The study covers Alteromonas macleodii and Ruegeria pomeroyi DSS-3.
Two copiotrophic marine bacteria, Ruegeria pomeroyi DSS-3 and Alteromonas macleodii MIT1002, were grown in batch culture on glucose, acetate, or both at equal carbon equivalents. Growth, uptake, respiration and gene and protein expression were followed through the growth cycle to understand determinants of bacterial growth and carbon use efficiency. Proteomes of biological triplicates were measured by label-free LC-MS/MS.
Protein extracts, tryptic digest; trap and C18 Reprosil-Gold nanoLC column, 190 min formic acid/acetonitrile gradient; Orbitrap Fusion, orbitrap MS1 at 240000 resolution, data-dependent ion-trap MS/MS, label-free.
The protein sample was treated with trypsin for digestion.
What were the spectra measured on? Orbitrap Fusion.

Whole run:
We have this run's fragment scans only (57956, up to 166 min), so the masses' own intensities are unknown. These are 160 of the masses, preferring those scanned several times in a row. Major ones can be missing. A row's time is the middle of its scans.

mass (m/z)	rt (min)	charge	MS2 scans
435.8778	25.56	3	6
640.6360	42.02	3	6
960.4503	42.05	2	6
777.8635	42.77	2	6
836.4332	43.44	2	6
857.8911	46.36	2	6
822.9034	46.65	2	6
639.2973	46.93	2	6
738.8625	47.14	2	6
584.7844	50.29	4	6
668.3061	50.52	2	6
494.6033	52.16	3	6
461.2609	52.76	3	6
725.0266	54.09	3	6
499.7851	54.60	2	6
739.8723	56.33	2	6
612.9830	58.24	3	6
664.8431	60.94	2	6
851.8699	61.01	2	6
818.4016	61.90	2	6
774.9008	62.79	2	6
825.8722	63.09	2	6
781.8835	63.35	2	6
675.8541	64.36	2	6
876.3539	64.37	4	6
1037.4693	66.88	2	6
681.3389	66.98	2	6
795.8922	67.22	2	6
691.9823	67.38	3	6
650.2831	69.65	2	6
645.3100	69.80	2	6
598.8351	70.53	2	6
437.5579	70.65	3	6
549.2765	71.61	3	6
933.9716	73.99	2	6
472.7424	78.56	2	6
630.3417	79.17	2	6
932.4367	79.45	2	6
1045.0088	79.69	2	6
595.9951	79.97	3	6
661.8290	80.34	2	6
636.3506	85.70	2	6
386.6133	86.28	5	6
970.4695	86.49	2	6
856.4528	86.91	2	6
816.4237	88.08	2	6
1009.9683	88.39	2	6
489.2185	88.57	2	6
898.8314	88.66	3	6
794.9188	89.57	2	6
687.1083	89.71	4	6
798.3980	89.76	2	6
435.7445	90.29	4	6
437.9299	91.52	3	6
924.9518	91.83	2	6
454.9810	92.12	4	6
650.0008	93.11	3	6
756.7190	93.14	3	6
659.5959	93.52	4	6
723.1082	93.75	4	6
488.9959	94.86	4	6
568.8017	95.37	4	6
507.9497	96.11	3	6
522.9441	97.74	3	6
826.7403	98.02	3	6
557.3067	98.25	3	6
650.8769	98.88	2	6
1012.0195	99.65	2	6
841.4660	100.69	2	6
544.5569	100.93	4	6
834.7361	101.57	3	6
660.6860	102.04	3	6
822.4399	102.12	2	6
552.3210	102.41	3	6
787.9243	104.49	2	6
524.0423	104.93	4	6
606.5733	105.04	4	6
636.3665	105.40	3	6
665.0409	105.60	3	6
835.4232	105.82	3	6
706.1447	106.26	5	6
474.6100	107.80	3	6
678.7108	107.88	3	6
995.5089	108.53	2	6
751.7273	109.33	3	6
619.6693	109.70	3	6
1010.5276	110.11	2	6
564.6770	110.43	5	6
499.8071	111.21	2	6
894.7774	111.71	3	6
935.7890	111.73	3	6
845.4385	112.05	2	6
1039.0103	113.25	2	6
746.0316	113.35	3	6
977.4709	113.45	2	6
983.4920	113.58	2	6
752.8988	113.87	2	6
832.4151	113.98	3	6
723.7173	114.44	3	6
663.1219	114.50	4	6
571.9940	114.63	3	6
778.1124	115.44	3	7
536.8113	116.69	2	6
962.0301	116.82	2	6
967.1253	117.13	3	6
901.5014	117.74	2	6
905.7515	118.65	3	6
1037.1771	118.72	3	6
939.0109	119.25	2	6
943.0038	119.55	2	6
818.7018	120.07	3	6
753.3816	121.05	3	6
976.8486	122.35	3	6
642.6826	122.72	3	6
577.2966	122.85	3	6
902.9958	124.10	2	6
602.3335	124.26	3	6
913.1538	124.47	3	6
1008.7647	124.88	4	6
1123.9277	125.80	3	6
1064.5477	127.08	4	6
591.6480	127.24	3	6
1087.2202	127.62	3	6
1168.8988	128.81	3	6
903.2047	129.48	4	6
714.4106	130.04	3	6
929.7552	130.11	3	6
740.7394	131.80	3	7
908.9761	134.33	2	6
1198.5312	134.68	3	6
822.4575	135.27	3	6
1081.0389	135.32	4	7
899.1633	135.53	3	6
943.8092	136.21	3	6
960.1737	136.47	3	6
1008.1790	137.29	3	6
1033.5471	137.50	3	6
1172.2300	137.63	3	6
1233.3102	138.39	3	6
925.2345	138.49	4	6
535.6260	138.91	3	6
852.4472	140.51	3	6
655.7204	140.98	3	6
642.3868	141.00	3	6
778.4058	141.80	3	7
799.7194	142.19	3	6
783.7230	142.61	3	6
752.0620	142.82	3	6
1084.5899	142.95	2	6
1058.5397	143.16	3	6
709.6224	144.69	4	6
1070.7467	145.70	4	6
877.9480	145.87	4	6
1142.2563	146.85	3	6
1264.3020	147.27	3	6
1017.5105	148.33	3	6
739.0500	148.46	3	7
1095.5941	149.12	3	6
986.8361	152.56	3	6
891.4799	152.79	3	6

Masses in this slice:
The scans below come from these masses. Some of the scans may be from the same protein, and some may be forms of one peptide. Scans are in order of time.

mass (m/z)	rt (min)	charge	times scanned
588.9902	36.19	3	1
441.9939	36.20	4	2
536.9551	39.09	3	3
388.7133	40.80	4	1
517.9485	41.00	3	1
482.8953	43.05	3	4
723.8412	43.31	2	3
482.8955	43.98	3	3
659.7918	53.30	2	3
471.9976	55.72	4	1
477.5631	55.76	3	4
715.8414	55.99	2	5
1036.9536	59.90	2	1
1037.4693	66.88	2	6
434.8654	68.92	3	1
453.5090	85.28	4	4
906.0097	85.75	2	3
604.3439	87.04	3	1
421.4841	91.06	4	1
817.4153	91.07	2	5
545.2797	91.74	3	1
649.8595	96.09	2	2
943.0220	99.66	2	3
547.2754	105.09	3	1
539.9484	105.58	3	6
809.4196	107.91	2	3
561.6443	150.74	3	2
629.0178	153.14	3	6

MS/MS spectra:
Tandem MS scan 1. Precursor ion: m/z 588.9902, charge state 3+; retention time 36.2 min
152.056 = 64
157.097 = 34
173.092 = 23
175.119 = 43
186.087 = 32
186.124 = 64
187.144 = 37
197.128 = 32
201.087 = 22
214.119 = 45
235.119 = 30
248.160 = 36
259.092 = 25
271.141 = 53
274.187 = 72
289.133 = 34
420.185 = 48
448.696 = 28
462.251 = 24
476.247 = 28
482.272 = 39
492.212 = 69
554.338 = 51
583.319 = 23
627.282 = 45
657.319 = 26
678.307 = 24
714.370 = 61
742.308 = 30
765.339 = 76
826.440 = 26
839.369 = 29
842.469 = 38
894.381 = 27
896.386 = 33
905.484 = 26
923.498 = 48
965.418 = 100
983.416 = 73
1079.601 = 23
Assignment: RGQVLC(+57.02)KPGSVTPHTK
Reliability: 90%
Source protein: Elongation factor Tu (tuf1, Q5LMR5)
Fragment annotation: 714.370 is b6; 554.338 is b5; 923.498 is y9; 482.272 is y4; 842.469 is b7; 248.160 is y2; 905.484 is y9-H2O; 826.440 is y8; 462.251 is y9^2; 583.319 is y5

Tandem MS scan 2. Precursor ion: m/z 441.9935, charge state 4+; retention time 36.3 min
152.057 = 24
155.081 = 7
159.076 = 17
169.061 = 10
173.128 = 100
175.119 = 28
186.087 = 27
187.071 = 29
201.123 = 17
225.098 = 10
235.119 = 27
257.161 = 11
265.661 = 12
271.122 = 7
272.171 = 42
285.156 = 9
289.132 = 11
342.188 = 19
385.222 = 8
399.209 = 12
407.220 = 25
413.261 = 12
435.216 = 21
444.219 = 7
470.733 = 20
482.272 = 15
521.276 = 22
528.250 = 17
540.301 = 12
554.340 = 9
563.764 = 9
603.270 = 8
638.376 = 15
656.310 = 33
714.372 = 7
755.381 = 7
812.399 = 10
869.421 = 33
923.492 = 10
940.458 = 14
The same neutral mass and time as scan 1, whose b5, b6, y4 and y9 are here too. So it is probably the same peptide, though this scan can't settle it alone.
Assignment: not identified

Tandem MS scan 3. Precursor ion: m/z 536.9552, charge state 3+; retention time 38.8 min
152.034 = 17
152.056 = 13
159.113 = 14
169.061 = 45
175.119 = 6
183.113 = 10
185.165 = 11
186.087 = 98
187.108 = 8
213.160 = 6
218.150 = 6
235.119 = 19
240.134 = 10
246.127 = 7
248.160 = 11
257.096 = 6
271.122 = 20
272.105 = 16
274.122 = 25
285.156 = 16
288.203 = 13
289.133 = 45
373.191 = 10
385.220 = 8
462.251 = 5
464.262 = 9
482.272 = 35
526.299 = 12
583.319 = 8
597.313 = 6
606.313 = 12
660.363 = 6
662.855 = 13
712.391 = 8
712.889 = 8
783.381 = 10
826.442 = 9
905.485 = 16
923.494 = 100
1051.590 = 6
Compared with scan 1, the neutral mass is about 156.11 Da lighter. Recurring here: scan 1's y2, y4, y5, y8, y9 and y9^2.
Assignment: GQVLC(+57.02)KPGSVTPHTK
Reliability: 99%
Source protein: Elongation factor Tu (tuf1, Q5LMR5)
Fragment annotation: 923.494 is y9; 186.087 is b2; 289.133 is int C(+57.02)K; 169.061 is b2-NH3; 482.272 is y4; 274.122 is int LC(+57.02); 235.119 is int PH; 285.156 is b3; 905.485 is y9-H2O; 159.113 is int SV-CO; 662.855 is y12^2; 526.299 is y10^2; 606.313 is y11^2; 248.160 is y2; 185.165 is int VL-CO; 373.191 is int VLC(+57.02); 464.262 is y4-H2O; 826.442 is y8; 583.319 is y5; 712.391 is y13^2; 712.889 is y13^2 iso1; 385.220 is y3; 187.108 is int SV; 246.127 is int LC(+57.02)-CO; 1051.590 is y10; 213.160 is int VL; 597.313 is y11-H2O^2; 462.251 is y9^2

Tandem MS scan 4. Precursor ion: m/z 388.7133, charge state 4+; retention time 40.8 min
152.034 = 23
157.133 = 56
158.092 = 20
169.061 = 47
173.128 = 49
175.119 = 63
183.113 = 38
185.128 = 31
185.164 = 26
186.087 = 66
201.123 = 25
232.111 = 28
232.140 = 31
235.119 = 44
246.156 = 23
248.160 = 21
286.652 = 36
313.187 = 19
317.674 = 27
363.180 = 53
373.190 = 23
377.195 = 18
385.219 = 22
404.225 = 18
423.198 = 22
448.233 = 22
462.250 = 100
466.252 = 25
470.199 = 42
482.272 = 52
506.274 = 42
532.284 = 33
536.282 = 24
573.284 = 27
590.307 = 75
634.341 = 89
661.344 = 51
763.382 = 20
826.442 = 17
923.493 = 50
Relative to scan 3, the neutral mass is about 57.02 Da lighter. Recurring here: that scan's b2, y2, y3, y4, y8, y9 and y9^2. Moved by the same mass, divided by the ion's charge: scan 3's y12^2 to 634.341.
Assignment: GQVLCKPGSVTPHTK
Reliability: 99%
Source protein: Elongation factor Tu (tuf1, Q5LMR5)
Fragment annotation: 462.250 is y9^2; 634.341 is y12^2; 186.087 is b2; 482.272 is y4; 923.493 is y9; 169.061 is b2-NH3; 317.674 is y12^4; 385.219 is y3; 248.160 is y2; 158.092 is a2; 826.442 is y8

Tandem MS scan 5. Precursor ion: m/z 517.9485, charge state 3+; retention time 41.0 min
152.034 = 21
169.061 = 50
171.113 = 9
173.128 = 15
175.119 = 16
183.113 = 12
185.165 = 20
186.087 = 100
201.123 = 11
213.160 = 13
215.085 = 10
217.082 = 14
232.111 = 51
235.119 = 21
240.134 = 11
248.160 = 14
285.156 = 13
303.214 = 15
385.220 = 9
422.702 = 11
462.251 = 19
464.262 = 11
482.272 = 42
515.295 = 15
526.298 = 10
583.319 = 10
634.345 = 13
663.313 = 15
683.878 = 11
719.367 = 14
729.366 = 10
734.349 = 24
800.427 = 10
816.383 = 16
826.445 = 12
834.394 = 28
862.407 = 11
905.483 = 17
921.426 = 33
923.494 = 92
The same neutral mass as scan 4, in a different charge state and at about the same time. Shared peaks include scan 4's b2, y2, y3, y4, y8, y9, y9^2 and y12^2.
Assignment: GQVLCKPGSVTPHTK
Reliability: 99%
Source protein: Elongation factor Tu (tuf1, Q5LMR5)
Fragment annotation: 186.087 is b2; 923.494 is y9; 232.111 is int CK; 169.061 is b2-NH3; 482.272 is y4; 235.119 is int PH; 185.165 is int VL-CO; 462.251 is y9^2; 905.483 is y9-H2O; 173.128 is int VT-CO; 248.160 is y2; 213.160 is int VL; 634.345 is y12^2; 285.156 is b3; 826.445 is y8; 183.113 is int VT-H2O; 464.262 is y4-H2O; 201.123 is int VT; 683.878 is y13^2; 526.298 is y10^2; 583.319 is y5; 385.220 is y3

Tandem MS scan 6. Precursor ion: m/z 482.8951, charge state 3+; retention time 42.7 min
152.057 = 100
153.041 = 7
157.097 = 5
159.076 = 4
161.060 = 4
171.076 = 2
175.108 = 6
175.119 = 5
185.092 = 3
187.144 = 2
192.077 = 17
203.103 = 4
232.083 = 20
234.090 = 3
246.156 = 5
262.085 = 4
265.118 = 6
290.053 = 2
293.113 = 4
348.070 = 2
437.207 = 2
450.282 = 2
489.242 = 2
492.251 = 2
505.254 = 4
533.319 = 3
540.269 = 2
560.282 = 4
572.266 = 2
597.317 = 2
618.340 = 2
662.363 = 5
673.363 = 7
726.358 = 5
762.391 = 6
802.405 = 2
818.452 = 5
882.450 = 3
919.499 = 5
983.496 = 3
Assignment: TTTC(+57.02)TGVEM(+15.99)FRK
Reliability: 90%
Source protein: Elongation factor Tu (tuf1, Q5LMR5)
Fragment annotation: 175.108 is a2; 919.499 is y8-CH4SO; 726.358 is y5; 662.363 is y5-CH4SO; 818.452 is y7-CH4SO; 203.103 is b2; 185.092 is b2-H2O; 983.496 is y8; 882.450 is y7; 533.319 is y4-CH4SO; 450.282 is y3; 492.251 is y8^2; 572.266 is y9^2; 597.317 is y4; 540.269 is y9-CH4SO^2

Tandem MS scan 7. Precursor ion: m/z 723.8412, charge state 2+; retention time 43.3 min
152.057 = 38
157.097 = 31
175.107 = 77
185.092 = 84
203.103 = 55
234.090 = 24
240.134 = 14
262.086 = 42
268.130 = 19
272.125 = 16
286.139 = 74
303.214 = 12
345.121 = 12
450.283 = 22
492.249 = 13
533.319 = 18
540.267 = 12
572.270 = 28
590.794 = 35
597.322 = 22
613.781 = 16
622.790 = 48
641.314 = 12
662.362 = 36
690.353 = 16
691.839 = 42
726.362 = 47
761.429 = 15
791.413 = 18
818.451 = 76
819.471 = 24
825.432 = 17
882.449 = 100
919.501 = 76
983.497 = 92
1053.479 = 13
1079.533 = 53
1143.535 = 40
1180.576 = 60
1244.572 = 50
Same neutral mass as scan 6, in a different charge state. Shared peaks include that scan's b2, y3, y4, y5, y7, y8, y8^2 and y9^2.
Assignment: TTTC(+57.02)TGVEM(+15.99)FRK
Reliability: 99%
Source protein: Elongation factor Tu (tuf1, Q5LMR5)
Fragment annotation: 882.449 is y7; 983.497 is y8; 185.092 is b2-H2O; 175.107 is a2; 818.451 is y7-CH4SO; 919.501 is y8-CH4SO; 286.139 is b3-H2O; 1180.576 is y10-CH4SO; 203.103 is b2; 1079.533 is y9-CH4SO; 1244.572 is y10; 622.790 is y10^2; 726.362 is y5; 262.086 is int TC(+57.02); 691.839 is precursor-CH4SO^2; 1143.535 is y9; 662.362 is y5-CH4SO; 590.794 is y10-CH4SO^2; 157.097 is int GV; 572.270 is y9^2; 234.090 is int TC(+57.02)-CO; 597.322 is y4; 450.283 is y3; 533.319 is y4-CH4SO; 825.432 is y6; 613.781 is y10-H2O^2; 761.429 is y6-CH4SO; 492.249 is y8^2; 540.267 is y9-CH4SO^2; 303.214 is y2

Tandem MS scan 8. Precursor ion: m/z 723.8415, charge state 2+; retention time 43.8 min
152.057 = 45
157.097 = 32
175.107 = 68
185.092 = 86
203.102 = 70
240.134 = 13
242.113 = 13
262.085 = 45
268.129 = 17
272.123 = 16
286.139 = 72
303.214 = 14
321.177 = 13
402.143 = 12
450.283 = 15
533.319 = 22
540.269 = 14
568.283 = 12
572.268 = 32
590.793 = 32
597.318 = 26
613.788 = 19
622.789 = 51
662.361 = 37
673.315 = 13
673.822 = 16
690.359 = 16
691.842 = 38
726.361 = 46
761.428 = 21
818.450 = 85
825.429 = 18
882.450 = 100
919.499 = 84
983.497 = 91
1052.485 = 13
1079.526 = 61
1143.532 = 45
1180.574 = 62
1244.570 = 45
Same precursor as scan 7 and at about the same time. Recurring here: scan 7's y5, y6, y7, y8, y9, y9^2, y10 and y10^2.
Assignment: TTTC(+57.02)TGVEM(+15.99)FRK
Reliability: 99%
Source protein: Elongation factor Tu (tuf1, Q5LMR5)
Fragment annotation: 882.450 is y7; 983.497 is y8; 185.092 is b2-H2O; 818.450 is y7-CH4SO; 919.499 is y8-CH4SO; 286.139 is b3-H2O; 203.102 is b2; 175.107 is a2; 1180.574 is y10-CH4SO; 1079.526 is y9-CH4SO; 622.789 is y10^2; 726.361 is y5; 1244.570 is y10; 262.085 is int TC(+57.02); 1143.532 is y9; 691.842 is precursor-CH4SO^2; 662.361 is y5-CH4SO; 157.097 is int GV; 590.793 is y10-CH4SO^2; 572.268 is y9^2; 597.318 is y4; 533.319 is y4-CH4SO; 761.428 is y6-CH4SO; 613.788 is y10-H2O^2; 825.429 is y6; 673.822 is y11^2 iso1; 450.283 is y3; 303.214 is y2; 540.269 is y9-CH4SO^2; 673.315 is y11^2

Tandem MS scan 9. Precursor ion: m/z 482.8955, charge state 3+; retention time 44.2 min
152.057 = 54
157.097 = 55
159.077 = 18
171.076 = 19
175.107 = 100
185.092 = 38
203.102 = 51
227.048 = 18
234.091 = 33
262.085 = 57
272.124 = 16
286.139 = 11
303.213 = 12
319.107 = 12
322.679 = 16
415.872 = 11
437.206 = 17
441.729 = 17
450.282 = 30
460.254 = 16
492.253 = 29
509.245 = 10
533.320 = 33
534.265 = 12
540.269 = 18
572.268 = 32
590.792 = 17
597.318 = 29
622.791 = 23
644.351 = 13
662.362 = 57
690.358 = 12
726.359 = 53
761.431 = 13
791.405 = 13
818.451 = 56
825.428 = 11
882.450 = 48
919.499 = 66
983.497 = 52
Same precursor as scan 6, but 2 min later. Shared peaks include that scan's b2, y3, y4, y5, y7, y8, y8^2 and y9^2.
Assignment: TTTC(+57.02)TGVEM(+15.99)FRK
Reliability: 99%
Source protein: Elongation factor Tu (tuf1, Q5LMR5)
Fragment annotation: 175.107 is a2; 919.499 is y8-CH4SO; 662.362 is y5-CH4SO; 262.085 is int TC(+57.02); 818.451 is y7-CH4SO; 157.097 is int GV; 726.359 is y5; 983.497 is y8; 203.102 is b2; 882.450 is y7; 185.092 is b2-H2O; 234.091 is int TC(+57.02)-CO; 533.320 is y4-CH4SO; 572.268 is y9^2; 450.282 is y3; 492.253 is y8^2; 597.318 is y4; 622.791 is y10^2; 159.077 is int TG; 540.269 is y9-CH4SO^2; 590.792 is y10-CH4SO^2; 441.729 is y7^2; 460.254 is y8-CH4SO^2; 761.431 is y6-CH4SO; 319.107 is int C(+57.02)TG; 303.213 is y2; 825.428 is y6; 286.139 is b3-H2O

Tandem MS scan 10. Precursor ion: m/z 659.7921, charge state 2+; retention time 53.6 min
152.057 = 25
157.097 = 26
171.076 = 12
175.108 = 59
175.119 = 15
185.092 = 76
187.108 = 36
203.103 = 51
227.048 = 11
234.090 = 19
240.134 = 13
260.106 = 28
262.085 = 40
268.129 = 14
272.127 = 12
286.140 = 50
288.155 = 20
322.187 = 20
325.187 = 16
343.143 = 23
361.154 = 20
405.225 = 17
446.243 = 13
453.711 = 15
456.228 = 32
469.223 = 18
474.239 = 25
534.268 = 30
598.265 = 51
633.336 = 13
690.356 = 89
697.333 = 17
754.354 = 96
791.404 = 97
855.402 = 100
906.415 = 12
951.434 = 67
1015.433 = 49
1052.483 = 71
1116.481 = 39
Against scan 6, this peptide measures about 128.09 Da lighter. The peaks in common include that scan's b2. Shifted by that mass: scan 6's y3 to 322.187 (y2 here), y4 to 469.223 (y3 here), y5 to 598.265 (y4 here), y7 to 754.354 (y6 here), y8 to 855.402 (y7 here).
Assignment: TTTC(+57.02)TGVEM(+15.99)FR
Reliability: 99%
Source protein: Elongation factor Tu (tuf1, Q5LMR5)
Fragment annotation: 855.402 is y7; 791.404 is y7-CH4SO; 754.354 is y6; 690.356 is y6-CH4SO; 185.092 is b2-H2O; 1052.483 is y9-CH4SO; 951.434 is y8-CH4SO; 175.108 is a2; 598.265 is y4; 203.103 is b2; 286.140 is b3-H2O; 1015.433 is y8; 262.085 is int TC(+57.02); 1116.481 is y9; 534.268 is y4-CH4SO; 157.097 is int GV; 322.187 is y2; 234.090 is int TC(+57.02)-CO; 469.223 is y3; 697.333 is y5; 405.225 is y3-CH4SO; 175.119 is y1; 633.336 is y5-CH4SO

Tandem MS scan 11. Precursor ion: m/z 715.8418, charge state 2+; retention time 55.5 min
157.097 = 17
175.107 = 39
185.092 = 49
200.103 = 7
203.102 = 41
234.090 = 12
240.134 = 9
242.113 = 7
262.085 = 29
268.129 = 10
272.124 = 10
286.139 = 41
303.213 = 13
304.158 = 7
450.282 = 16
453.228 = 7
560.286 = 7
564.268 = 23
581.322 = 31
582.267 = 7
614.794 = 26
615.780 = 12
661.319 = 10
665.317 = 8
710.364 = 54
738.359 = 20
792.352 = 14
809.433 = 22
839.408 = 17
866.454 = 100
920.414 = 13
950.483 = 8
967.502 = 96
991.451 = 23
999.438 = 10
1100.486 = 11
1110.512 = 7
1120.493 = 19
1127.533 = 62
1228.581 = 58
Relative to scan 6, this peptide measures about 15.99 Da lighter. Shared peaks include that scan's b2 and y3. Moved by the same mass, divided by the ion's charge: scan 6's y4 to 581.322, y5 to 710.364, y7 to 866.454, y8 to 967.502, y9^2 to 564.268.
Assignment: TTTC(+57.02)TGVEMFRK
Reliability: 99%
Source protein: Elongation factor Tu (tuf1, Q5LMR5)
Fragment annotation: 866.454 is y7; 967.502 is y8; 1127.533 is y9; 1228.581 is y10; 710.364 is y5; 185.092 is b2-H2O; 203.102 is b2; 286.139 is b3-H2O; 175.107 is a2; 581.322 is y4; 262.085 is int TC(+57.02); 614.794 is y10^2; 564.268 is y9^2; 809.433 is y6; 157.097 is int GV; 450.282 is y3; 303.213 is y2; 234.090 is int TC(+57.02)-CO; 950.483 is y8-NH3; 665.317 is y11^2; 1110.512 is y9-NH3
Probably mixed in: LAQEAQMEVEER/2 at m/z 716.84, with 304.158 is y2; 661.319 is y5; 792.352 is y6; 920.414 is y7; 991.451 is y8; 1120.493 is y9

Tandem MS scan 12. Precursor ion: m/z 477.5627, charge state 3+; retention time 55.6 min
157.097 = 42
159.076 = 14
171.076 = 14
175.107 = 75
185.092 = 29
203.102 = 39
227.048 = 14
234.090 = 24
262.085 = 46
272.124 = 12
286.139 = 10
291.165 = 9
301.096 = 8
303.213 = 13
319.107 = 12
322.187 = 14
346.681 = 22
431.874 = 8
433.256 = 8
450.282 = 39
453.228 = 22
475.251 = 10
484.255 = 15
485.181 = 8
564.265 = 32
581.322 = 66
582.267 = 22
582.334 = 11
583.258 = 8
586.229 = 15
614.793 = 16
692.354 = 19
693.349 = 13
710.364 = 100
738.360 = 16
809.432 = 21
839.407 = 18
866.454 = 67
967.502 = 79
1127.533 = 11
The same neutral mass as scan 11, in a different charge state and at about the same time. Shared peaks include that scan's y4, y5, y6, y7, y8, y9, y9^2 and y10^2.
Assignment: TTTC(+57.02)TGVEMFRK
Reliability: 99%
Source protein: Elongation factor Tu (tuf1, Q5LMR5)
Fragment annotation: 710.364 is y5; 967.502 is y8; 175.107 is a2; 866.454 is y7; 581.322 is y4; 262.085 is int TC(+57.02); 157.097 is int GV; 450.282 is y3; 203.102 is b2; 564.265 is y9^2; 185.092 is b2-H2O; 234.090 is int TC(+57.02)-CO; 346.681 is y5-H2O^2; 809.432 is y6; 692.354 is y5-H2O; 614.793 is y10^2; 484.255 is y8^2; 159.076 is int TG; 303.213 is y2; 319.107 is int C(+57.02)TG; 1127.533 is y9; 475.251 is y8-H2O^2; 286.139 is b3-H2O; 291.165 is y4^2; 301.096 is int C(+57.02)TG-H2O; 433.256 is y3-NH3

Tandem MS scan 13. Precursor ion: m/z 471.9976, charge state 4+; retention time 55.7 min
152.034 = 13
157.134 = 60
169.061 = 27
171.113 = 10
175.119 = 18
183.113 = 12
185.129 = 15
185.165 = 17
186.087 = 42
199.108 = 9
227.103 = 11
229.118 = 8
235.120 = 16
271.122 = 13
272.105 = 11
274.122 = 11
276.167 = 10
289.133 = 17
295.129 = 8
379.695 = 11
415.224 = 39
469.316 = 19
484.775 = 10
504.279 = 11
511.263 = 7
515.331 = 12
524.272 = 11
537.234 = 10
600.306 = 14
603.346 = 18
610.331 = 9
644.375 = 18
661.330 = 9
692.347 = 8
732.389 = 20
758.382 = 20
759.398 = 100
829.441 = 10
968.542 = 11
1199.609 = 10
Relative to scan 3, this peptide measures about 276.12 Da heavier. The peaks in common include that scan's b2. Shifted by that mass, divided by the ion's charge: that scan's y2 to 524.272 (y4 here), y3 to 661.330 (y5 here), y4 to 758.382 (y6 here), y9 to 1199.609 (y11 here), y9^2 to 600.306 (y11^2 here).
Assignment: GQVLC(+57.02)KPGSVTPHTKFE
Reliability: 90%
Source protein: Elongation factor Tu (tuf1, Q5LMR5)
Fragment annotation: 186.087 is b2; 169.061 is b2-NH3; 758.382 is y6; 600.306 is y11^2; 379.695 is y6^2; 524.272 is y4; 1199.609 is y11; 661.330 is y5; 295.129 is y2

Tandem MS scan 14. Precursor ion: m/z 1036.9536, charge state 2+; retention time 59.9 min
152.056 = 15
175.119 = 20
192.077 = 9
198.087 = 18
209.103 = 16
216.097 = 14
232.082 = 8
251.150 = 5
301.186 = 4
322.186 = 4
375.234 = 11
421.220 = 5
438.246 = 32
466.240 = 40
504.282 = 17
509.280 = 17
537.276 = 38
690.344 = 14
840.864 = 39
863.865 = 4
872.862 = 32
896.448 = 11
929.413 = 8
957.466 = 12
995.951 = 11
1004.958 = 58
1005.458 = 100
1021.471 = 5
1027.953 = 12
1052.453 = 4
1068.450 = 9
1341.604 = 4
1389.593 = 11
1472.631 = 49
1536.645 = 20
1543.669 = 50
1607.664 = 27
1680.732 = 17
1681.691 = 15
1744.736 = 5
Assignment: GSALHAM(+15.99)N(-17.03)GTEPSMGEESIR
Reliability: 70%
Source protein: Elongation factor Tu (tuf1, Q5LMR5), if the peptide is right
Fragment annotation: 1005.458 is y9; 1004.958 is precursor-CH4SO^2; 1543.669 is y15-CH4SO; 1472.631 is y14-CH4SO; 466.240 is b5; 840.864 is y16-CH4SO^2; 537.276 is b6; 872.862 is y16^2; 438.246 is a5; 1607.664 is y15; 175.119 is y1; 1536.645 is y14; 198.087 is b3-H2O; 504.282 is y4; 509.280 is a6; 1680.732 is y16-CH4SO; 209.103 is int HA; 690.344 is y6; 216.097 is b3; 1027.953 is precursor-H2O^2; 375.234 is y3; 1389.593 is y13; 1068.450 is b11; 929.413 is y17^2; 251.150 is int LH; 1744.736 is y16; 863.865 is y16-H2O^2; 322.186 is int ALH

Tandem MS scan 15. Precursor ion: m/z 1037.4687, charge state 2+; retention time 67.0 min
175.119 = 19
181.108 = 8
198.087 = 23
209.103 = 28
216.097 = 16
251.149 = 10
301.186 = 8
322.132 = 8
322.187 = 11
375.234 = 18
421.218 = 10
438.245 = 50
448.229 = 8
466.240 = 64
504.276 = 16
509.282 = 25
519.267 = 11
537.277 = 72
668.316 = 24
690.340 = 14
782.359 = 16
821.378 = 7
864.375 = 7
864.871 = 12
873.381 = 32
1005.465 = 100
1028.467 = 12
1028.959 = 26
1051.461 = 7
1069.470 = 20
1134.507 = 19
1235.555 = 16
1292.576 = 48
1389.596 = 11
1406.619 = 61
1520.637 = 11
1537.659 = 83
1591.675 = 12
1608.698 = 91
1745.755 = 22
Assignment: GSALHAMNGTEPSMGEESIR
Reliability: 99%
Source protein: Elongation factor Tu (tuf1, Q5LMR5)
Fragment annotation: 1005.465 is y9; 1608.698 is y15; 1537.659 is y14; 537.277 is b6; 466.240 is b5; 1406.619 is y13; 438.245 is a5; 1292.576 is y12; 873.381 is y16^2; 209.103 is int HA; 1028.959 is precursor-NH3^2; 509.282 is a6; 668.316 is b7; 198.087 is b3-H2O; 1745.755 is y16; 1069.470 is b11; 175.119 is y1; 1134.507 is y10; 375.234 is y3; 216.097 is b3; 1235.555 is y11; 504.276 is y4; 782.359 is b8; 690.340 is y6; 1591.675 is y15-NH3; 1028.467 is precursor-H2O^2; 864.871 is y16-NH3^2; 322.187 is int ALH; 519.267 is b6-H2O; 1389.596 is y13-NH3; 1520.637 is y14-NH3; 251.149 is int LH; 448.229 is b5-H2O; 181.108 is int HA-CO; 1051.461 is b11-H2O; 821.378 is y7; 864.375 is y16-H2O^2

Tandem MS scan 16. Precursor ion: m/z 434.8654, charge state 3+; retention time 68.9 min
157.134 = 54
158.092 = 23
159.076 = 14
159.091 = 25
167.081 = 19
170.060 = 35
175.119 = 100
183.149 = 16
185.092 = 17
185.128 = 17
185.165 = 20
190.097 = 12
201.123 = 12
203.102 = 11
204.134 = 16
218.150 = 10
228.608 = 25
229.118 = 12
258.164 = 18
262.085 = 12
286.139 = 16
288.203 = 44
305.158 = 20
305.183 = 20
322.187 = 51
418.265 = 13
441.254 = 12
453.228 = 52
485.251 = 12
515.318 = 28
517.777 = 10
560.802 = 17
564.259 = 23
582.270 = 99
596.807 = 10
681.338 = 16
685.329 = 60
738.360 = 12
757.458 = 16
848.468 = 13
Against scan 10, the neutral mass is about 16.00 Da lighter. Shared peaks include scan 10's b2, y1 and y2. Shifted by that mass: scan 10's y3 to 453.228, y4 to 582.270, y5 to 681.338, y6 to 738.360.
Assignment: TTTC(+57.02)TGVEMFR
Reliability: 99%
Source protein: Elongation factor Tu (tuf1, Q5LMR5)
Fragment annotation: 175.119 is y1; 582.270 is y4; 453.228 is y3; 322.187 is y2; 158.092 is y1-NH3; 564.259 is y4-H2O; 305.158 is y2-NH3; 185.092 is b2-H2O; 681.338 is y5; 286.139 is b3-H2O; 159.076 is int TG; 201.123 is int VE-CO; 229.118 is int VE; 262.085 is int TC(+57.02); 738.360 is y6; 203.102 is b2

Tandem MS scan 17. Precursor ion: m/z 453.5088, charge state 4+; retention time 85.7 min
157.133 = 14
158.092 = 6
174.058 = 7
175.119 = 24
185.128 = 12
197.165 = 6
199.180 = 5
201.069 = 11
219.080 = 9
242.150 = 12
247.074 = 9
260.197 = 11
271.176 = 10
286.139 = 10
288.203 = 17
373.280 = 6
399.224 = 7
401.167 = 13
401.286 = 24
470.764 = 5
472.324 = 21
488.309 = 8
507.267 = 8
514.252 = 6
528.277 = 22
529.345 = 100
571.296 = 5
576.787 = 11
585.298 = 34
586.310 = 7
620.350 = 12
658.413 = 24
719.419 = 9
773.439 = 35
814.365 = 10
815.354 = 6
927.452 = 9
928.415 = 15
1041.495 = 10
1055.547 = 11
Assignment: KLLDRGEAGDNIGALLR
Reliability: 99%
Source protein: Elongation factor Tu (tuf1, Q5LMR5)
Fragment annotation: 529.345 is y5; 585.298 is b11^2; 401.286 is y3; 175.119 is y1; 528.277 is b10^2; 472.324 is y4; 288.203 is y2; 157.133 is int AL-CO; 185.128 is int AL; 242.150 is int IGA; 1055.547 is b10; 576.787 is b11-NH3^2; 271.176 is y2-NH3; 158.092 is y1-NH3; 470.764 is b9^2

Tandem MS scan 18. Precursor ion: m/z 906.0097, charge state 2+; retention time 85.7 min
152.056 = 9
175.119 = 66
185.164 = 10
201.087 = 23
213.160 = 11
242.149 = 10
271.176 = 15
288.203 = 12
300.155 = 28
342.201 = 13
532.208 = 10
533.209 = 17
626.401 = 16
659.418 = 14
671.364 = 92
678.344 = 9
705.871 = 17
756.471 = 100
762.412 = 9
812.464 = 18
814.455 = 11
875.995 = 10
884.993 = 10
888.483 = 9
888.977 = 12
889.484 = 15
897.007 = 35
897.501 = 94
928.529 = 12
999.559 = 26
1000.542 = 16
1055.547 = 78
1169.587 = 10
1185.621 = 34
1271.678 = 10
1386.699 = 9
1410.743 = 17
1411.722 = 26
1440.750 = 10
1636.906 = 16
Same neutral mass as scan 17, at another charge and at about the same time. The peaks in common include that scan's b10, y1 and y2.
Assignment: KLLDRGEAGDNIGALLR
Reliability: 99%
Source protein: Elongation factor Tu (tuf1, Q5LMR5)
Fragment annotation: 756.471 is y7; 897.501 is precursor-NH3^2; 671.364 is y13^2; 1055.547 is b10; 175.119 is y1; 897.007 is precursor-H2O^2; 1185.621 is y12; 999.559 is y10; 201.087 is int EA; 812.464 is b7; 705.871 is b14^2; 1410.743 is b14; 1636.906 is b16; 626.401 is b5; 271.176 is y2-NH3; 342.201 is int LLD; 288.203 is y2; 928.529 is y9; 242.149 is int IGA; 1169.587 is b11; 762.412 is b15^2

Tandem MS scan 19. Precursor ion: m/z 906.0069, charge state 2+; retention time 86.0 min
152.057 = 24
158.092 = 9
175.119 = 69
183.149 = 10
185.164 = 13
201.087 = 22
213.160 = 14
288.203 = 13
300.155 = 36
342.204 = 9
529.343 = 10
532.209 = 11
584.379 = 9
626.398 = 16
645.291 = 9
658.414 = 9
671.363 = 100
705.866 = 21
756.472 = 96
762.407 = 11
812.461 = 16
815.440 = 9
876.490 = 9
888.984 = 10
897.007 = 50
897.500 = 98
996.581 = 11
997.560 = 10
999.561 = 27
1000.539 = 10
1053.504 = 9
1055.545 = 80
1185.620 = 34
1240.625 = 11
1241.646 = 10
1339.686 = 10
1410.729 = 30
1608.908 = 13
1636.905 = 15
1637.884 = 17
The same precursor as scan 18 and at about the same time. The peaks in common include scan 18's b15^2, b16, y1, y2, y7, y10, y12 and y13^2.
Assignment: KLLDRGEAGDNIGALLR
Reliability: 99%
Source protein: Elongation factor Tu (tuf1, Q5LMR5)
Fragment annotation: 671.363 is y13^2; 897.500 is precursor-NH3^2; 756.472 is y7; 1055.545 is b10; 175.119 is y1; 897.007 is precursor-H2O^2; 1185.620 is y12; 1410.729 is b14; 999.561 is y10; 201.087 is int EA; 705.866 is b14^2; 812.461 is b7; 626.398 is b5; 1636.905 is b16; 1608.908 is a16; 288.203 is y2; 762.407 is b15^2; 1339.686 is b13; 529.343 is y5; 342.204 is int LLD; 158.092 is y1-NH3

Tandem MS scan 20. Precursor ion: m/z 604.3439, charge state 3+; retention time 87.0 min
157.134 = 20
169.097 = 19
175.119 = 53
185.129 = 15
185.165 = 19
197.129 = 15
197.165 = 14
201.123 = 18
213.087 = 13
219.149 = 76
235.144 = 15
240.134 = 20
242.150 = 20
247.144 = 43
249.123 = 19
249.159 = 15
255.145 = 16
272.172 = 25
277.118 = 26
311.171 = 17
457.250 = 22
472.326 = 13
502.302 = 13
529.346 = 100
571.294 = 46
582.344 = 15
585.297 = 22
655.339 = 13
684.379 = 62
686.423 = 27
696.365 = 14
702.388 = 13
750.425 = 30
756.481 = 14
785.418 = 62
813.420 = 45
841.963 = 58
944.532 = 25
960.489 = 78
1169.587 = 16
Same neutral mass as scan 17, in a different charge state. The peaks in common include scan 17's b11^2, y1, y4 and y5.
Assignment: KLLDRGEAGDNIGALLR
Reliability: 90%
Source protein: Elongation factor Tu (tuf1, Q5LMR5)
Fragment annotation: 529.346 is y5; 785.418 is y15^2; 841.963 is y16^2; 175.119 is y1; 585.297 is b11^2; 242.150 is int IGA; 1169.587 is b11; 756.481 is y7; 472.326 is y4
Probably mixed in: VFFELNGQPR/2 at m/z 603.82, with 247.144 is b2; 272.172 is y2; 457.250 is y4; 571.294 is y5; 684.379 is y6; 813.420 is y7; 960.489 is y8

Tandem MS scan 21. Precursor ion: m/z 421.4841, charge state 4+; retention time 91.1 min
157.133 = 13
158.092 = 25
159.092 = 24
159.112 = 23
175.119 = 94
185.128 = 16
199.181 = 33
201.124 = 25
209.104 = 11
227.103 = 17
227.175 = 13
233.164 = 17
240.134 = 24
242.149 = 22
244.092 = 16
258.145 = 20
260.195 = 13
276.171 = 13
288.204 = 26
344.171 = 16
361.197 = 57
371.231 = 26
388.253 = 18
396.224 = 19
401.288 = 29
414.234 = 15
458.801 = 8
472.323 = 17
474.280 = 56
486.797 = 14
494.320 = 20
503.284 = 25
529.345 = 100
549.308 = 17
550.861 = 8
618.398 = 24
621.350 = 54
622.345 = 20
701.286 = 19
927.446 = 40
Compared with scan 19, the neutral mass is about 128.09 Da lighter. Recurring here: that scan's y1, y2 and y5. Moved by the same mass: that scan's b10 to 927.446 (b9 here).
Assignment: LLDRGEAGDNIGALLR
Reliability: 90%
Source protein: Elongation factor Tu (tuf1, Q5LMR5)
Fragment annotation: 529.345 is y5; 175.119 is y1; 927.446 is b9; 199.181 is a2; 401.288 is y3; 288.204 is y2; 158.092 is y1-NH3; 242.149 is int IGA; 472.323 is y4; 244.092 is int AGD; 227.175 is b2

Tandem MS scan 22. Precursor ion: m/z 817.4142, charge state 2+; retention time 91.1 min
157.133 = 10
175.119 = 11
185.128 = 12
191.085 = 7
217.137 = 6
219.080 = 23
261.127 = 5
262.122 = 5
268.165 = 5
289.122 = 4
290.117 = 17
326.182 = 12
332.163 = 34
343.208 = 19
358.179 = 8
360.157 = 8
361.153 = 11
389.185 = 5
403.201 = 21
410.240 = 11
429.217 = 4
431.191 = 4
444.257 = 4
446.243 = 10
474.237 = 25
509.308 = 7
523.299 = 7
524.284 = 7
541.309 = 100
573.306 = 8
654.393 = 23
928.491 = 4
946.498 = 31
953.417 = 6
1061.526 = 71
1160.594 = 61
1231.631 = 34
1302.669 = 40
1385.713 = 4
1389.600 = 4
Assignment: ALM(+15.99)AAVDEYIPTPAR
Reliability: 99%
Source protein: Elongation factor Tu (tuf1, Q5LMR5)
Fragment annotation: 541.309 is y5; 1061.526 is y9; 1160.594 is y10; 1302.669 is y12; 1231.631 is y11; 332.163 is b3; 946.498 is y8; 474.237 is b5; 654.393 is y6; 219.080 is int M(+15.99)A; 403.201 is b4; 343.208 is y3; 290.117 is int M(+15.99)AA; 326.182 is y3-NH3; 185.128 is b2; 175.119 is y1; 410.240 is b5-CH4SO; 446.243 is a5; 157.133 is a2; 573.306 is b6; 191.085 is int M(+15.99)A-CO; 524.284 is y5-NH3; 509.308 is b6-CH4SO; 523.299 is y5-H2O; 389.185 is int M(+15.99)AAV; 261.127 is int LM(+15.99); 268.165 is b3-CH4SO; 1385.713 is y13-CH4SO; 928.491 is y8-H2O; 444.257 is y4

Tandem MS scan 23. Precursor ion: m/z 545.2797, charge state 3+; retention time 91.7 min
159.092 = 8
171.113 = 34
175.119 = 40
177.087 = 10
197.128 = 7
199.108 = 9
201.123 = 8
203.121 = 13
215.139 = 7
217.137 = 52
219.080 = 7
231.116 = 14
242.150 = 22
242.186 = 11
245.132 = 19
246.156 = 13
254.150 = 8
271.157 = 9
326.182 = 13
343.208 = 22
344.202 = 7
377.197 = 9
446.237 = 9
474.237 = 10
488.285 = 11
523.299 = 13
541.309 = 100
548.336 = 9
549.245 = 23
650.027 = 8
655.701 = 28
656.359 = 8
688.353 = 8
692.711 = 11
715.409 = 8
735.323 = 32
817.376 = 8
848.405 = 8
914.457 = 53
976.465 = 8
The same neutral mass as scan 22, in a different charge state. Shared peaks include that scan's b5, y1, y3 and y5.
Assignment: ALM(+15.99)AAVDEYIPTPAR
Reliability: 90%
Source protein: Elongation factor Tu (tuf1, Q5LMR5)
Fragment annotation: 541.309 is y5; 175.119 is y1; 242.150 is int AAV; 343.208 is y3; 523.299 is y5-H2O; 246.156 is y2; 326.182 is y3-NH3; 474.237 is b5; 271.157 is y5^2; 817.376 is b8

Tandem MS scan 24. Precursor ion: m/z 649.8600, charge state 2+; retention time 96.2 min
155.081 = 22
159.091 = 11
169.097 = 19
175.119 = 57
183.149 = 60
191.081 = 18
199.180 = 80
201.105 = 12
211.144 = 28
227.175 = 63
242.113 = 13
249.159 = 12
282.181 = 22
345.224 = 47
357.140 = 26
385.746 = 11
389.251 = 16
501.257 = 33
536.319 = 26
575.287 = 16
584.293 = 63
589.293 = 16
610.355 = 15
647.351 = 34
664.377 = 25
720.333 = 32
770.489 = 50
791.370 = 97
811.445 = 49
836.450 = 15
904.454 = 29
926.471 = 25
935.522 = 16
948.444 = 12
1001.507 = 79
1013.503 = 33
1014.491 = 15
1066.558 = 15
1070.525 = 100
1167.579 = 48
Assignment: LIAPIAMEDGLR
Reliability: 99%
Source protein: Elongation factor Tu (tuf1, Q5LMR5)
Fragment annotation: 791.370 is y7; 199.180 is a2; 1001.507 is y9; 227.175 is b2; 175.119 is y1; 345.224 is y3; 501.257 is y9^2; 720.333 is y6; 904.454 is y8; 282.181 is int IAP; 589.293 is y5
Probably mixed in: MPGSDFQFTIR/2 at m/z 649.81, with 389.251 is y3; 536.319 is y4; 664.377 is y5; 811.445 is y6; 926.471 is y7; 1013.503 is y8; 1070.525 is y9; 1167.579 is y10

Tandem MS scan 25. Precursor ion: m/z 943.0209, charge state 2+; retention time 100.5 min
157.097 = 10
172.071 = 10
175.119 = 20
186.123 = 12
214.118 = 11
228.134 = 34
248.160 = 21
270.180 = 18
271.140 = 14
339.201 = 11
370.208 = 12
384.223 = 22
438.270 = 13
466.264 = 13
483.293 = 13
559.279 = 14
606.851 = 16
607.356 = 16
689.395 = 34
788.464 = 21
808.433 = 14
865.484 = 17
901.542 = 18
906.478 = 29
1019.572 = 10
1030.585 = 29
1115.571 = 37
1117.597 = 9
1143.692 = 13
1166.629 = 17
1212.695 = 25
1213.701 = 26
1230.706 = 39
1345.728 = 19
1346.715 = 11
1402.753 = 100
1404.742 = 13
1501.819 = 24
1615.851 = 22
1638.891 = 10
Assignment: GVINVGDSIEIVGIRDTK
Reliability: 99%
Source protein: Elongation factor Tu (tuf1, Q5LMR5)
Fragment annotation: 1402.753 is y13; 1230.706 is y11; 228.134 is int IN; 689.395 is y6; 1030.585 is y9; 1213.701 is y11-H2O iso1; 1212.695 is y11-H2O; 1501.819 is y14; 384.223 is b4; 1615.851 is y15; 788.464 is y7; 248.160 is y2; 1345.728 is y12; 270.180 is b3; 901.542 is y8; 607.356 is y11-H2O^2 iso1; 606.851 is y11-H2O^2; 808.433 is y15^2; 271.140 is int NVG; 466.264 is b5-NH3; 483.293 is b5; 186.123 is int NV-CO; 214.118 is int NV; 157.097 is b2

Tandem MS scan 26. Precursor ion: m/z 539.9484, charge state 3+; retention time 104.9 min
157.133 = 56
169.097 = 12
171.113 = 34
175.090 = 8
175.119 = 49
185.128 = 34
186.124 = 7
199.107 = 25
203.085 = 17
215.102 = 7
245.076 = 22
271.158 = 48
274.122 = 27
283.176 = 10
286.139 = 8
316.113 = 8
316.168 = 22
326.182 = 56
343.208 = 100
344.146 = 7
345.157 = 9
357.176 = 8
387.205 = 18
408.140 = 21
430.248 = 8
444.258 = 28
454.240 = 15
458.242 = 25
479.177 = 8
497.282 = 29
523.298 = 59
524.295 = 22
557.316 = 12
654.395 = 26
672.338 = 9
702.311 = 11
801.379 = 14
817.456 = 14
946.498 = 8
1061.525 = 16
Compared with scan 22, the neutral mass is about 15.99 Da lighter. Shared peaks include scan 22's b2, y1, y3, y4, y6, y8 and y9. Moved by the same mass: scan 22's b3 to 316.168, b4 to 387.205, b5 to 458.242, b6 to 557.316.
Assignment: ALMAAVDEYIPTPAR
Reliability: 99%
Source protein: Elongation factor Tu (tuf1, Q5LMR5)
Fragment annotation: 343.208 is y3; 523.298 is y5-H2O; 326.182 is y3-NH3; 157.133 is a2; 175.119 is y1; 271.158 is y5^2; 185.128 is b2; 171.113 is int AV; 444.258 is y4; 274.122 is int MAA; 654.395 is y6; 199.107 is int PT; 458.242 is b5; 245.076 is int DE; 316.168 is b3; 408.140 is int DEY; 387.205 is b4; 203.085 is int MA; 1061.525 is y9; 817.456 is y7; 801.379 is b8; 557.316 is b6; 169.097 is int PA; 672.338 is b7; 430.248 is a5; 175.090 is int MA-CO; 357.176 is int AAVD; 286.139 is int AVD; 946.498 is y8; 215.102 is int VD; 344.146 is int VDE

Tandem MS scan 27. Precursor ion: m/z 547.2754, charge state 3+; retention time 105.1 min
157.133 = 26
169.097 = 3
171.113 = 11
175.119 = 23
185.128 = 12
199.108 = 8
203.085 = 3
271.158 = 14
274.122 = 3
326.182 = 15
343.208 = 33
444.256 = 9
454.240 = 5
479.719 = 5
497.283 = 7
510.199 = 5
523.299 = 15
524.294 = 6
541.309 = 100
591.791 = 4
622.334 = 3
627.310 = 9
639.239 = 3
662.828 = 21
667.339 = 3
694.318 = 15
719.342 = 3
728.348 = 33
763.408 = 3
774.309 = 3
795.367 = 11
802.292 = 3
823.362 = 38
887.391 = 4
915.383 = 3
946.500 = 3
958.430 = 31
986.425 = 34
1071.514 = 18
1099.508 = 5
Against scan 26, the neutral mass is about 21.98 Da heavier. The peaks in common include that scan's b2, y1, y3, y4, y5^2 and y8. Shifted by that mass: scan 26's b7 to 694.318, b8 to 823.362.
Assignment: ALMAAVDEYIPTPAR, carrying a sodium ion in place of a proton (+21.982 Da) at an undetermined site
Reliability: 90%
Source protein: Elongation factor Tu (tuf1, Q5LMR5)
Fragment annotation: 541.309 is y5; 823.362 is b8; 986.425 is b9; 343.208 is y3; 728.348 is y13^2; 958.430 is a9; 157.133 is a2; 175.119 is y1; 662.828 is y12^2; 1071.514 is a10; 326.182 is y3-NH3; 523.299 is y5-H2O; 694.318 is b7; 271.158 is y5^2; 185.128 is b2; 171.113 is int AV; 795.367 is a8; 627.310 is y11^2; 444.256 is y4; 199.108 is int PT; 1099.508 is b10; 591.791 is y10^2; 169.097 is int PA; 946.500 is y8; 719.342 is y13-H2O^2; 203.085 is int MA; 274.122 is int MAA

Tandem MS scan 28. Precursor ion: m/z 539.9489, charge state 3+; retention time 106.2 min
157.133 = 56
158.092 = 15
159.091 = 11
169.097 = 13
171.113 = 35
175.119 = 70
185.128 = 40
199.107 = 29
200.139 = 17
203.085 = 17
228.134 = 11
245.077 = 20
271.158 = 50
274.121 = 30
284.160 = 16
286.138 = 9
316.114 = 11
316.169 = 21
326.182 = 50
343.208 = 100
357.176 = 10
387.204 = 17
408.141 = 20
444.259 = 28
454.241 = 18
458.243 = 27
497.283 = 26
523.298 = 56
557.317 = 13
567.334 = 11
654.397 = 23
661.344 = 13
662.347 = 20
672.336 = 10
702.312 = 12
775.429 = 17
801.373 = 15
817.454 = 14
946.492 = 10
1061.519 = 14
Same precursor as scan 26. Recurring here: that scan's y1, y3, y4, y5^2, y6, y7, y8 and y9.
Assignment: ALMAAVDEYIPTPAR
Reliability: 99%
Source protein: Elongation factor Tu (tuf1, Q5LMR5)
Fragment annotation: 343.208 is y3; 175.119 is y1; 523.298 is y5-H2O; 157.133 is a2; 271.158 is y5^2; 326.182 is y3-NH3; 185.128 is b2; 171.113 is int AV; 274.121 is int MAA; 199.107 is int PT; 444.259 is y4; 458.243 is b5; 654.397 is y6; 316.169 is b3; 245.077 is int DE; 408.141 is int DEY; 387.204 is b4; 203.085 is int MA; 801.373 is b8; 158.092 is y1-NH3; 1061.519 is y9; 817.454 is y7; 557.317 is b6; 169.097 is int PA; 672.336 is b7; 946.492 is y8; 357.176 is int AAVD; 286.138 is int AVD

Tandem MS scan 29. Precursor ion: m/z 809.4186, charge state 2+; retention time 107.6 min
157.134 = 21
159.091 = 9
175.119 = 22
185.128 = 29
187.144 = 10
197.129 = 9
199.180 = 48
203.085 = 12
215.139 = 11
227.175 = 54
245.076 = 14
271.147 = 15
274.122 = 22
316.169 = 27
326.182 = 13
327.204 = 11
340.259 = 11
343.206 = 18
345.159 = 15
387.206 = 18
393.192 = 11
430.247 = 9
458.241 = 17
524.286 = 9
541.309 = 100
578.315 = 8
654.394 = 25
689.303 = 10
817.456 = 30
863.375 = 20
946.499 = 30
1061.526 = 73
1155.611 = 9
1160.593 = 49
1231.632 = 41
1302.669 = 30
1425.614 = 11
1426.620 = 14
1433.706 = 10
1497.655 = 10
Same neutral mass as scan 26, in a different charge state, but 3 min later. Recurring here: that scan's b4, b5, y1, y3, y6, y7, y8 and y9.
Assignment: ALMAAVDEYIPTPAR
Reliability: 99%
Source protein: Elongation factor Tu (tuf1, Q5LMR5)
Fragment annotation: 541.309 is y5; 1061.526 is y9; 1160.593 is y10; 1231.632 is y11; 817.456 is y7; 1302.669 is y12; 946.499 is y8; 185.128 is b2; 316.169 is b3; 654.394 is y6; 175.119 is y1; 274.122 is int MAA; 157.134 is a2; 387.206 is b4; 343.206 is y3; 458.241 is b5; 245.076 is int DE; 326.182 is y3-NH3; 203.085 is int MA; 1433.706 is y13; 430.247 is a5; 524.286 is y5-NH3

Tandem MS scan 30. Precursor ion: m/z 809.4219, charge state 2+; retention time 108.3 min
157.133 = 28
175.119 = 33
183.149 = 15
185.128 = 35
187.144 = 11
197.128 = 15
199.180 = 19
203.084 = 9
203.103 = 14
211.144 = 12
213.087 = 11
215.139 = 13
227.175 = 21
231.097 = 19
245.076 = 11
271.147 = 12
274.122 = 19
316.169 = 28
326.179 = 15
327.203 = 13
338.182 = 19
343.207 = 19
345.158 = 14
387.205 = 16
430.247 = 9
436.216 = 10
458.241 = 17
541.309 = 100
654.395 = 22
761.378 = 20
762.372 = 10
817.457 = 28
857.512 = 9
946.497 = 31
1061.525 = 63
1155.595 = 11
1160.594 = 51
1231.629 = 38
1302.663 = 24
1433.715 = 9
Same neutral mass as scan 28, in a different charge state, but 2 min later. Shared peaks include that scan's b4, b5, y1, y3, y6, y7, y8 and y9.
Assignment: ALMAAVDEYIPTPAR
Reliability: 99%
Source protein: Elongation factor Tu (tuf1, Q5LMR5)
Fragment annotation: 541.309 is y5; 1061.525 is y9; 1160.594 is y10; 1231.629 is y11; 185.128 is b2; 175.119 is y1; 946.497 is y8; 157.133 is a2; 817.457 is y7; 316.169 is b3; 1302.663 is y12; 654.395 is y6; 274.122 is int MAA; 343.207 is y3; 458.241 is b5; 387.205 is b4; 326.179 is y3-NH3; 183.149 is int IP-CO; 211.144 is int IP; 245.076 is int DE; 203.084 is int MA; 430.247 is a5; 1433.715 is y13

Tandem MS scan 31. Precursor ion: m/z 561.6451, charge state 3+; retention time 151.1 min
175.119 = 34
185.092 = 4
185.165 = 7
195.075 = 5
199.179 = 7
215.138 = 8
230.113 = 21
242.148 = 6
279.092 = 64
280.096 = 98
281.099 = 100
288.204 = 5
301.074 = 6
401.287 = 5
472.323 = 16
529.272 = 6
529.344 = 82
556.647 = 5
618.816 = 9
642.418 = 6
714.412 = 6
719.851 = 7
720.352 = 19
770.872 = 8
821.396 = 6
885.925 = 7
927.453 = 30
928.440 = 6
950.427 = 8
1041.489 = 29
Same neutral mass as scan 21, in a different charge state, but 60 min later. Recurring here: scan 21's b9, y1, y2, y3, y4 and y5.
Assignment: LLDRGEAGDNIGALLR
Reliability: 90%
Source protein: Elongation factor Tu (tuf1, Q5LMR5)
Fragment annotation: 529.344 is y5; 175.119 is y1; 927.453 is b9; 1041.489 is b10; 472.323 is y4; 199.179 is a2; 242.148 is int IGA; 401.287 is y3; 288.204 is y2

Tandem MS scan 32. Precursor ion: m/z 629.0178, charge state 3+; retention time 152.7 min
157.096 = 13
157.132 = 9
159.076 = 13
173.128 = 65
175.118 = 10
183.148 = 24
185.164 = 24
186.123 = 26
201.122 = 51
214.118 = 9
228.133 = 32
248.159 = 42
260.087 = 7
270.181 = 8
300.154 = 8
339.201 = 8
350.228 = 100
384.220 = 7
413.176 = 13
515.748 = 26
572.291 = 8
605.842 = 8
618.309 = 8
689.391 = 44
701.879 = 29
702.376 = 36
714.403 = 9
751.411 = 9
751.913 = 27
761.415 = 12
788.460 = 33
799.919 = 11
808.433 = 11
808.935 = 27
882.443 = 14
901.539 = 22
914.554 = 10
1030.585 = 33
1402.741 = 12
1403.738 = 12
The same neutral mass as scan 25, in a different charge state, but 52 min later. Recurring here: that scan's b4, y2, y6, y7, y8, y9, y13 and y15^2.
Assignment: GVINVGDSIEIVGIRDTK
Reliability: 99%
Source protein: Elongation factor Tu (tuf1, Q5LMR5)
Fragment annotation: 689.391 is y6; 248.159 is y2; 702.376 is y13^2 iso1; 1030.585 is y9; 788.460 is y7; 701.879 is y13^2; 901.539 is y8; 157.096 is b2; 1403.738 is y13 iso1; 1402.741 is y13; 799.919 is y15-NH3^2; 808.433 is y15^2; 751.411 is y14^2; 270.181 is b3; 260.087 is int GDS; 384.220 is b4

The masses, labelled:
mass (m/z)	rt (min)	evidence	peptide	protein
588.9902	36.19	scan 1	RGQVLC(+57.02)KPGSVTPHTK	tuf1
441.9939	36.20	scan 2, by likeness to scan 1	RGQVLC(+57.02)KPGSVTPHTK	tuf1
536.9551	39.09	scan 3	GQVLC(+57.02)KPGSVTPHTK	tuf1
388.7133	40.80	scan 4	GQVLCKPGSVTPHTK	tuf1
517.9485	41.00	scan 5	GQVLCKPGSVTPHTK	tuf1
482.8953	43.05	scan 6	TTTC(+57.02)TGVEM(+15.99)FRK	tuf1
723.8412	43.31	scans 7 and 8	TTTC(+57.02)TGVEM(+15.99)FRK	tuf1
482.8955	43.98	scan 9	TTTC(+57.02)TGVEM(+15.99)FRK	tuf1
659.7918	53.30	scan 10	TTTC(+57.02)TGVEM(+15.99)FR	tuf1
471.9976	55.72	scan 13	GQVLC(+57.02)KPGSVTPHTKFE	tuf1
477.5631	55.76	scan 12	TTTC(+57.02)TGVEMFRK	tuf1
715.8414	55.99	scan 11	TTTC(+57.02)TGVEMFRK	tuf1
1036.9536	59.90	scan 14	GSALHAM(+15.99)N(-17.03)GTEPSMGEESIR (uncertain)	tuf1, if the peptide is right
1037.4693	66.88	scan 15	GSALHAMNGTEPSMGEESIR	tuf1
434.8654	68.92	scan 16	TTTC(+57.02)TGVEMFR	tuf1
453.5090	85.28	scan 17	KLLDRGEAGDNIGALLR	tuf1
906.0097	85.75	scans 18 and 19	KLLDRGEAGDNIGALLR	tuf1
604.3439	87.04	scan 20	KLLDRGEAGDNIGALLR	tuf1
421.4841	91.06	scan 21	LLDRGEAGDNIGALLR	tuf1
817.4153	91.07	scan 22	ALM(+15.99)AAVDEYIPTPAR	tuf1
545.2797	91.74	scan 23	ALM(+15.99)AAVDEYIPTPAR	tuf1
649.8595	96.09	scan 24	LIAPIAMEDGLR	tuf1
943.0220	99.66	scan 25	GVINVGDSIEIVGIRDTK	tuf1
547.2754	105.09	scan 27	ALMAAVDEYIPTPAR with a sodium ion in place of a proton (+21.982 Da); the site is not settled	tuf1
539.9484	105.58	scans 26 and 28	ALMAAVDEYIPTPAR	tuf1
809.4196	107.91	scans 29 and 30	ALMAAVDEYIPTPAR	tuf1
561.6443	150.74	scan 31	LLDRGEAGDNIGALLR	tuf1
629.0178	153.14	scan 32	GVINVGDSIEIVGIRDTK	tuf1

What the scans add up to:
- Scans 1, 3, 4, 5, 6, 7, 8, 9, 10, 11, 12, 13, 15, 16, 17, 18, 19, 20, 21, 22, 23, 24, 25, 26, 27, 28, 29, 30, 31 and 32: 11 peptides of Elongation factor Tu (tuf1, Q5LMR5). These scans cover residues 168-202, 232-277, 286-303 and 360-371 of its 391 residues. Scan 14 may belong here too.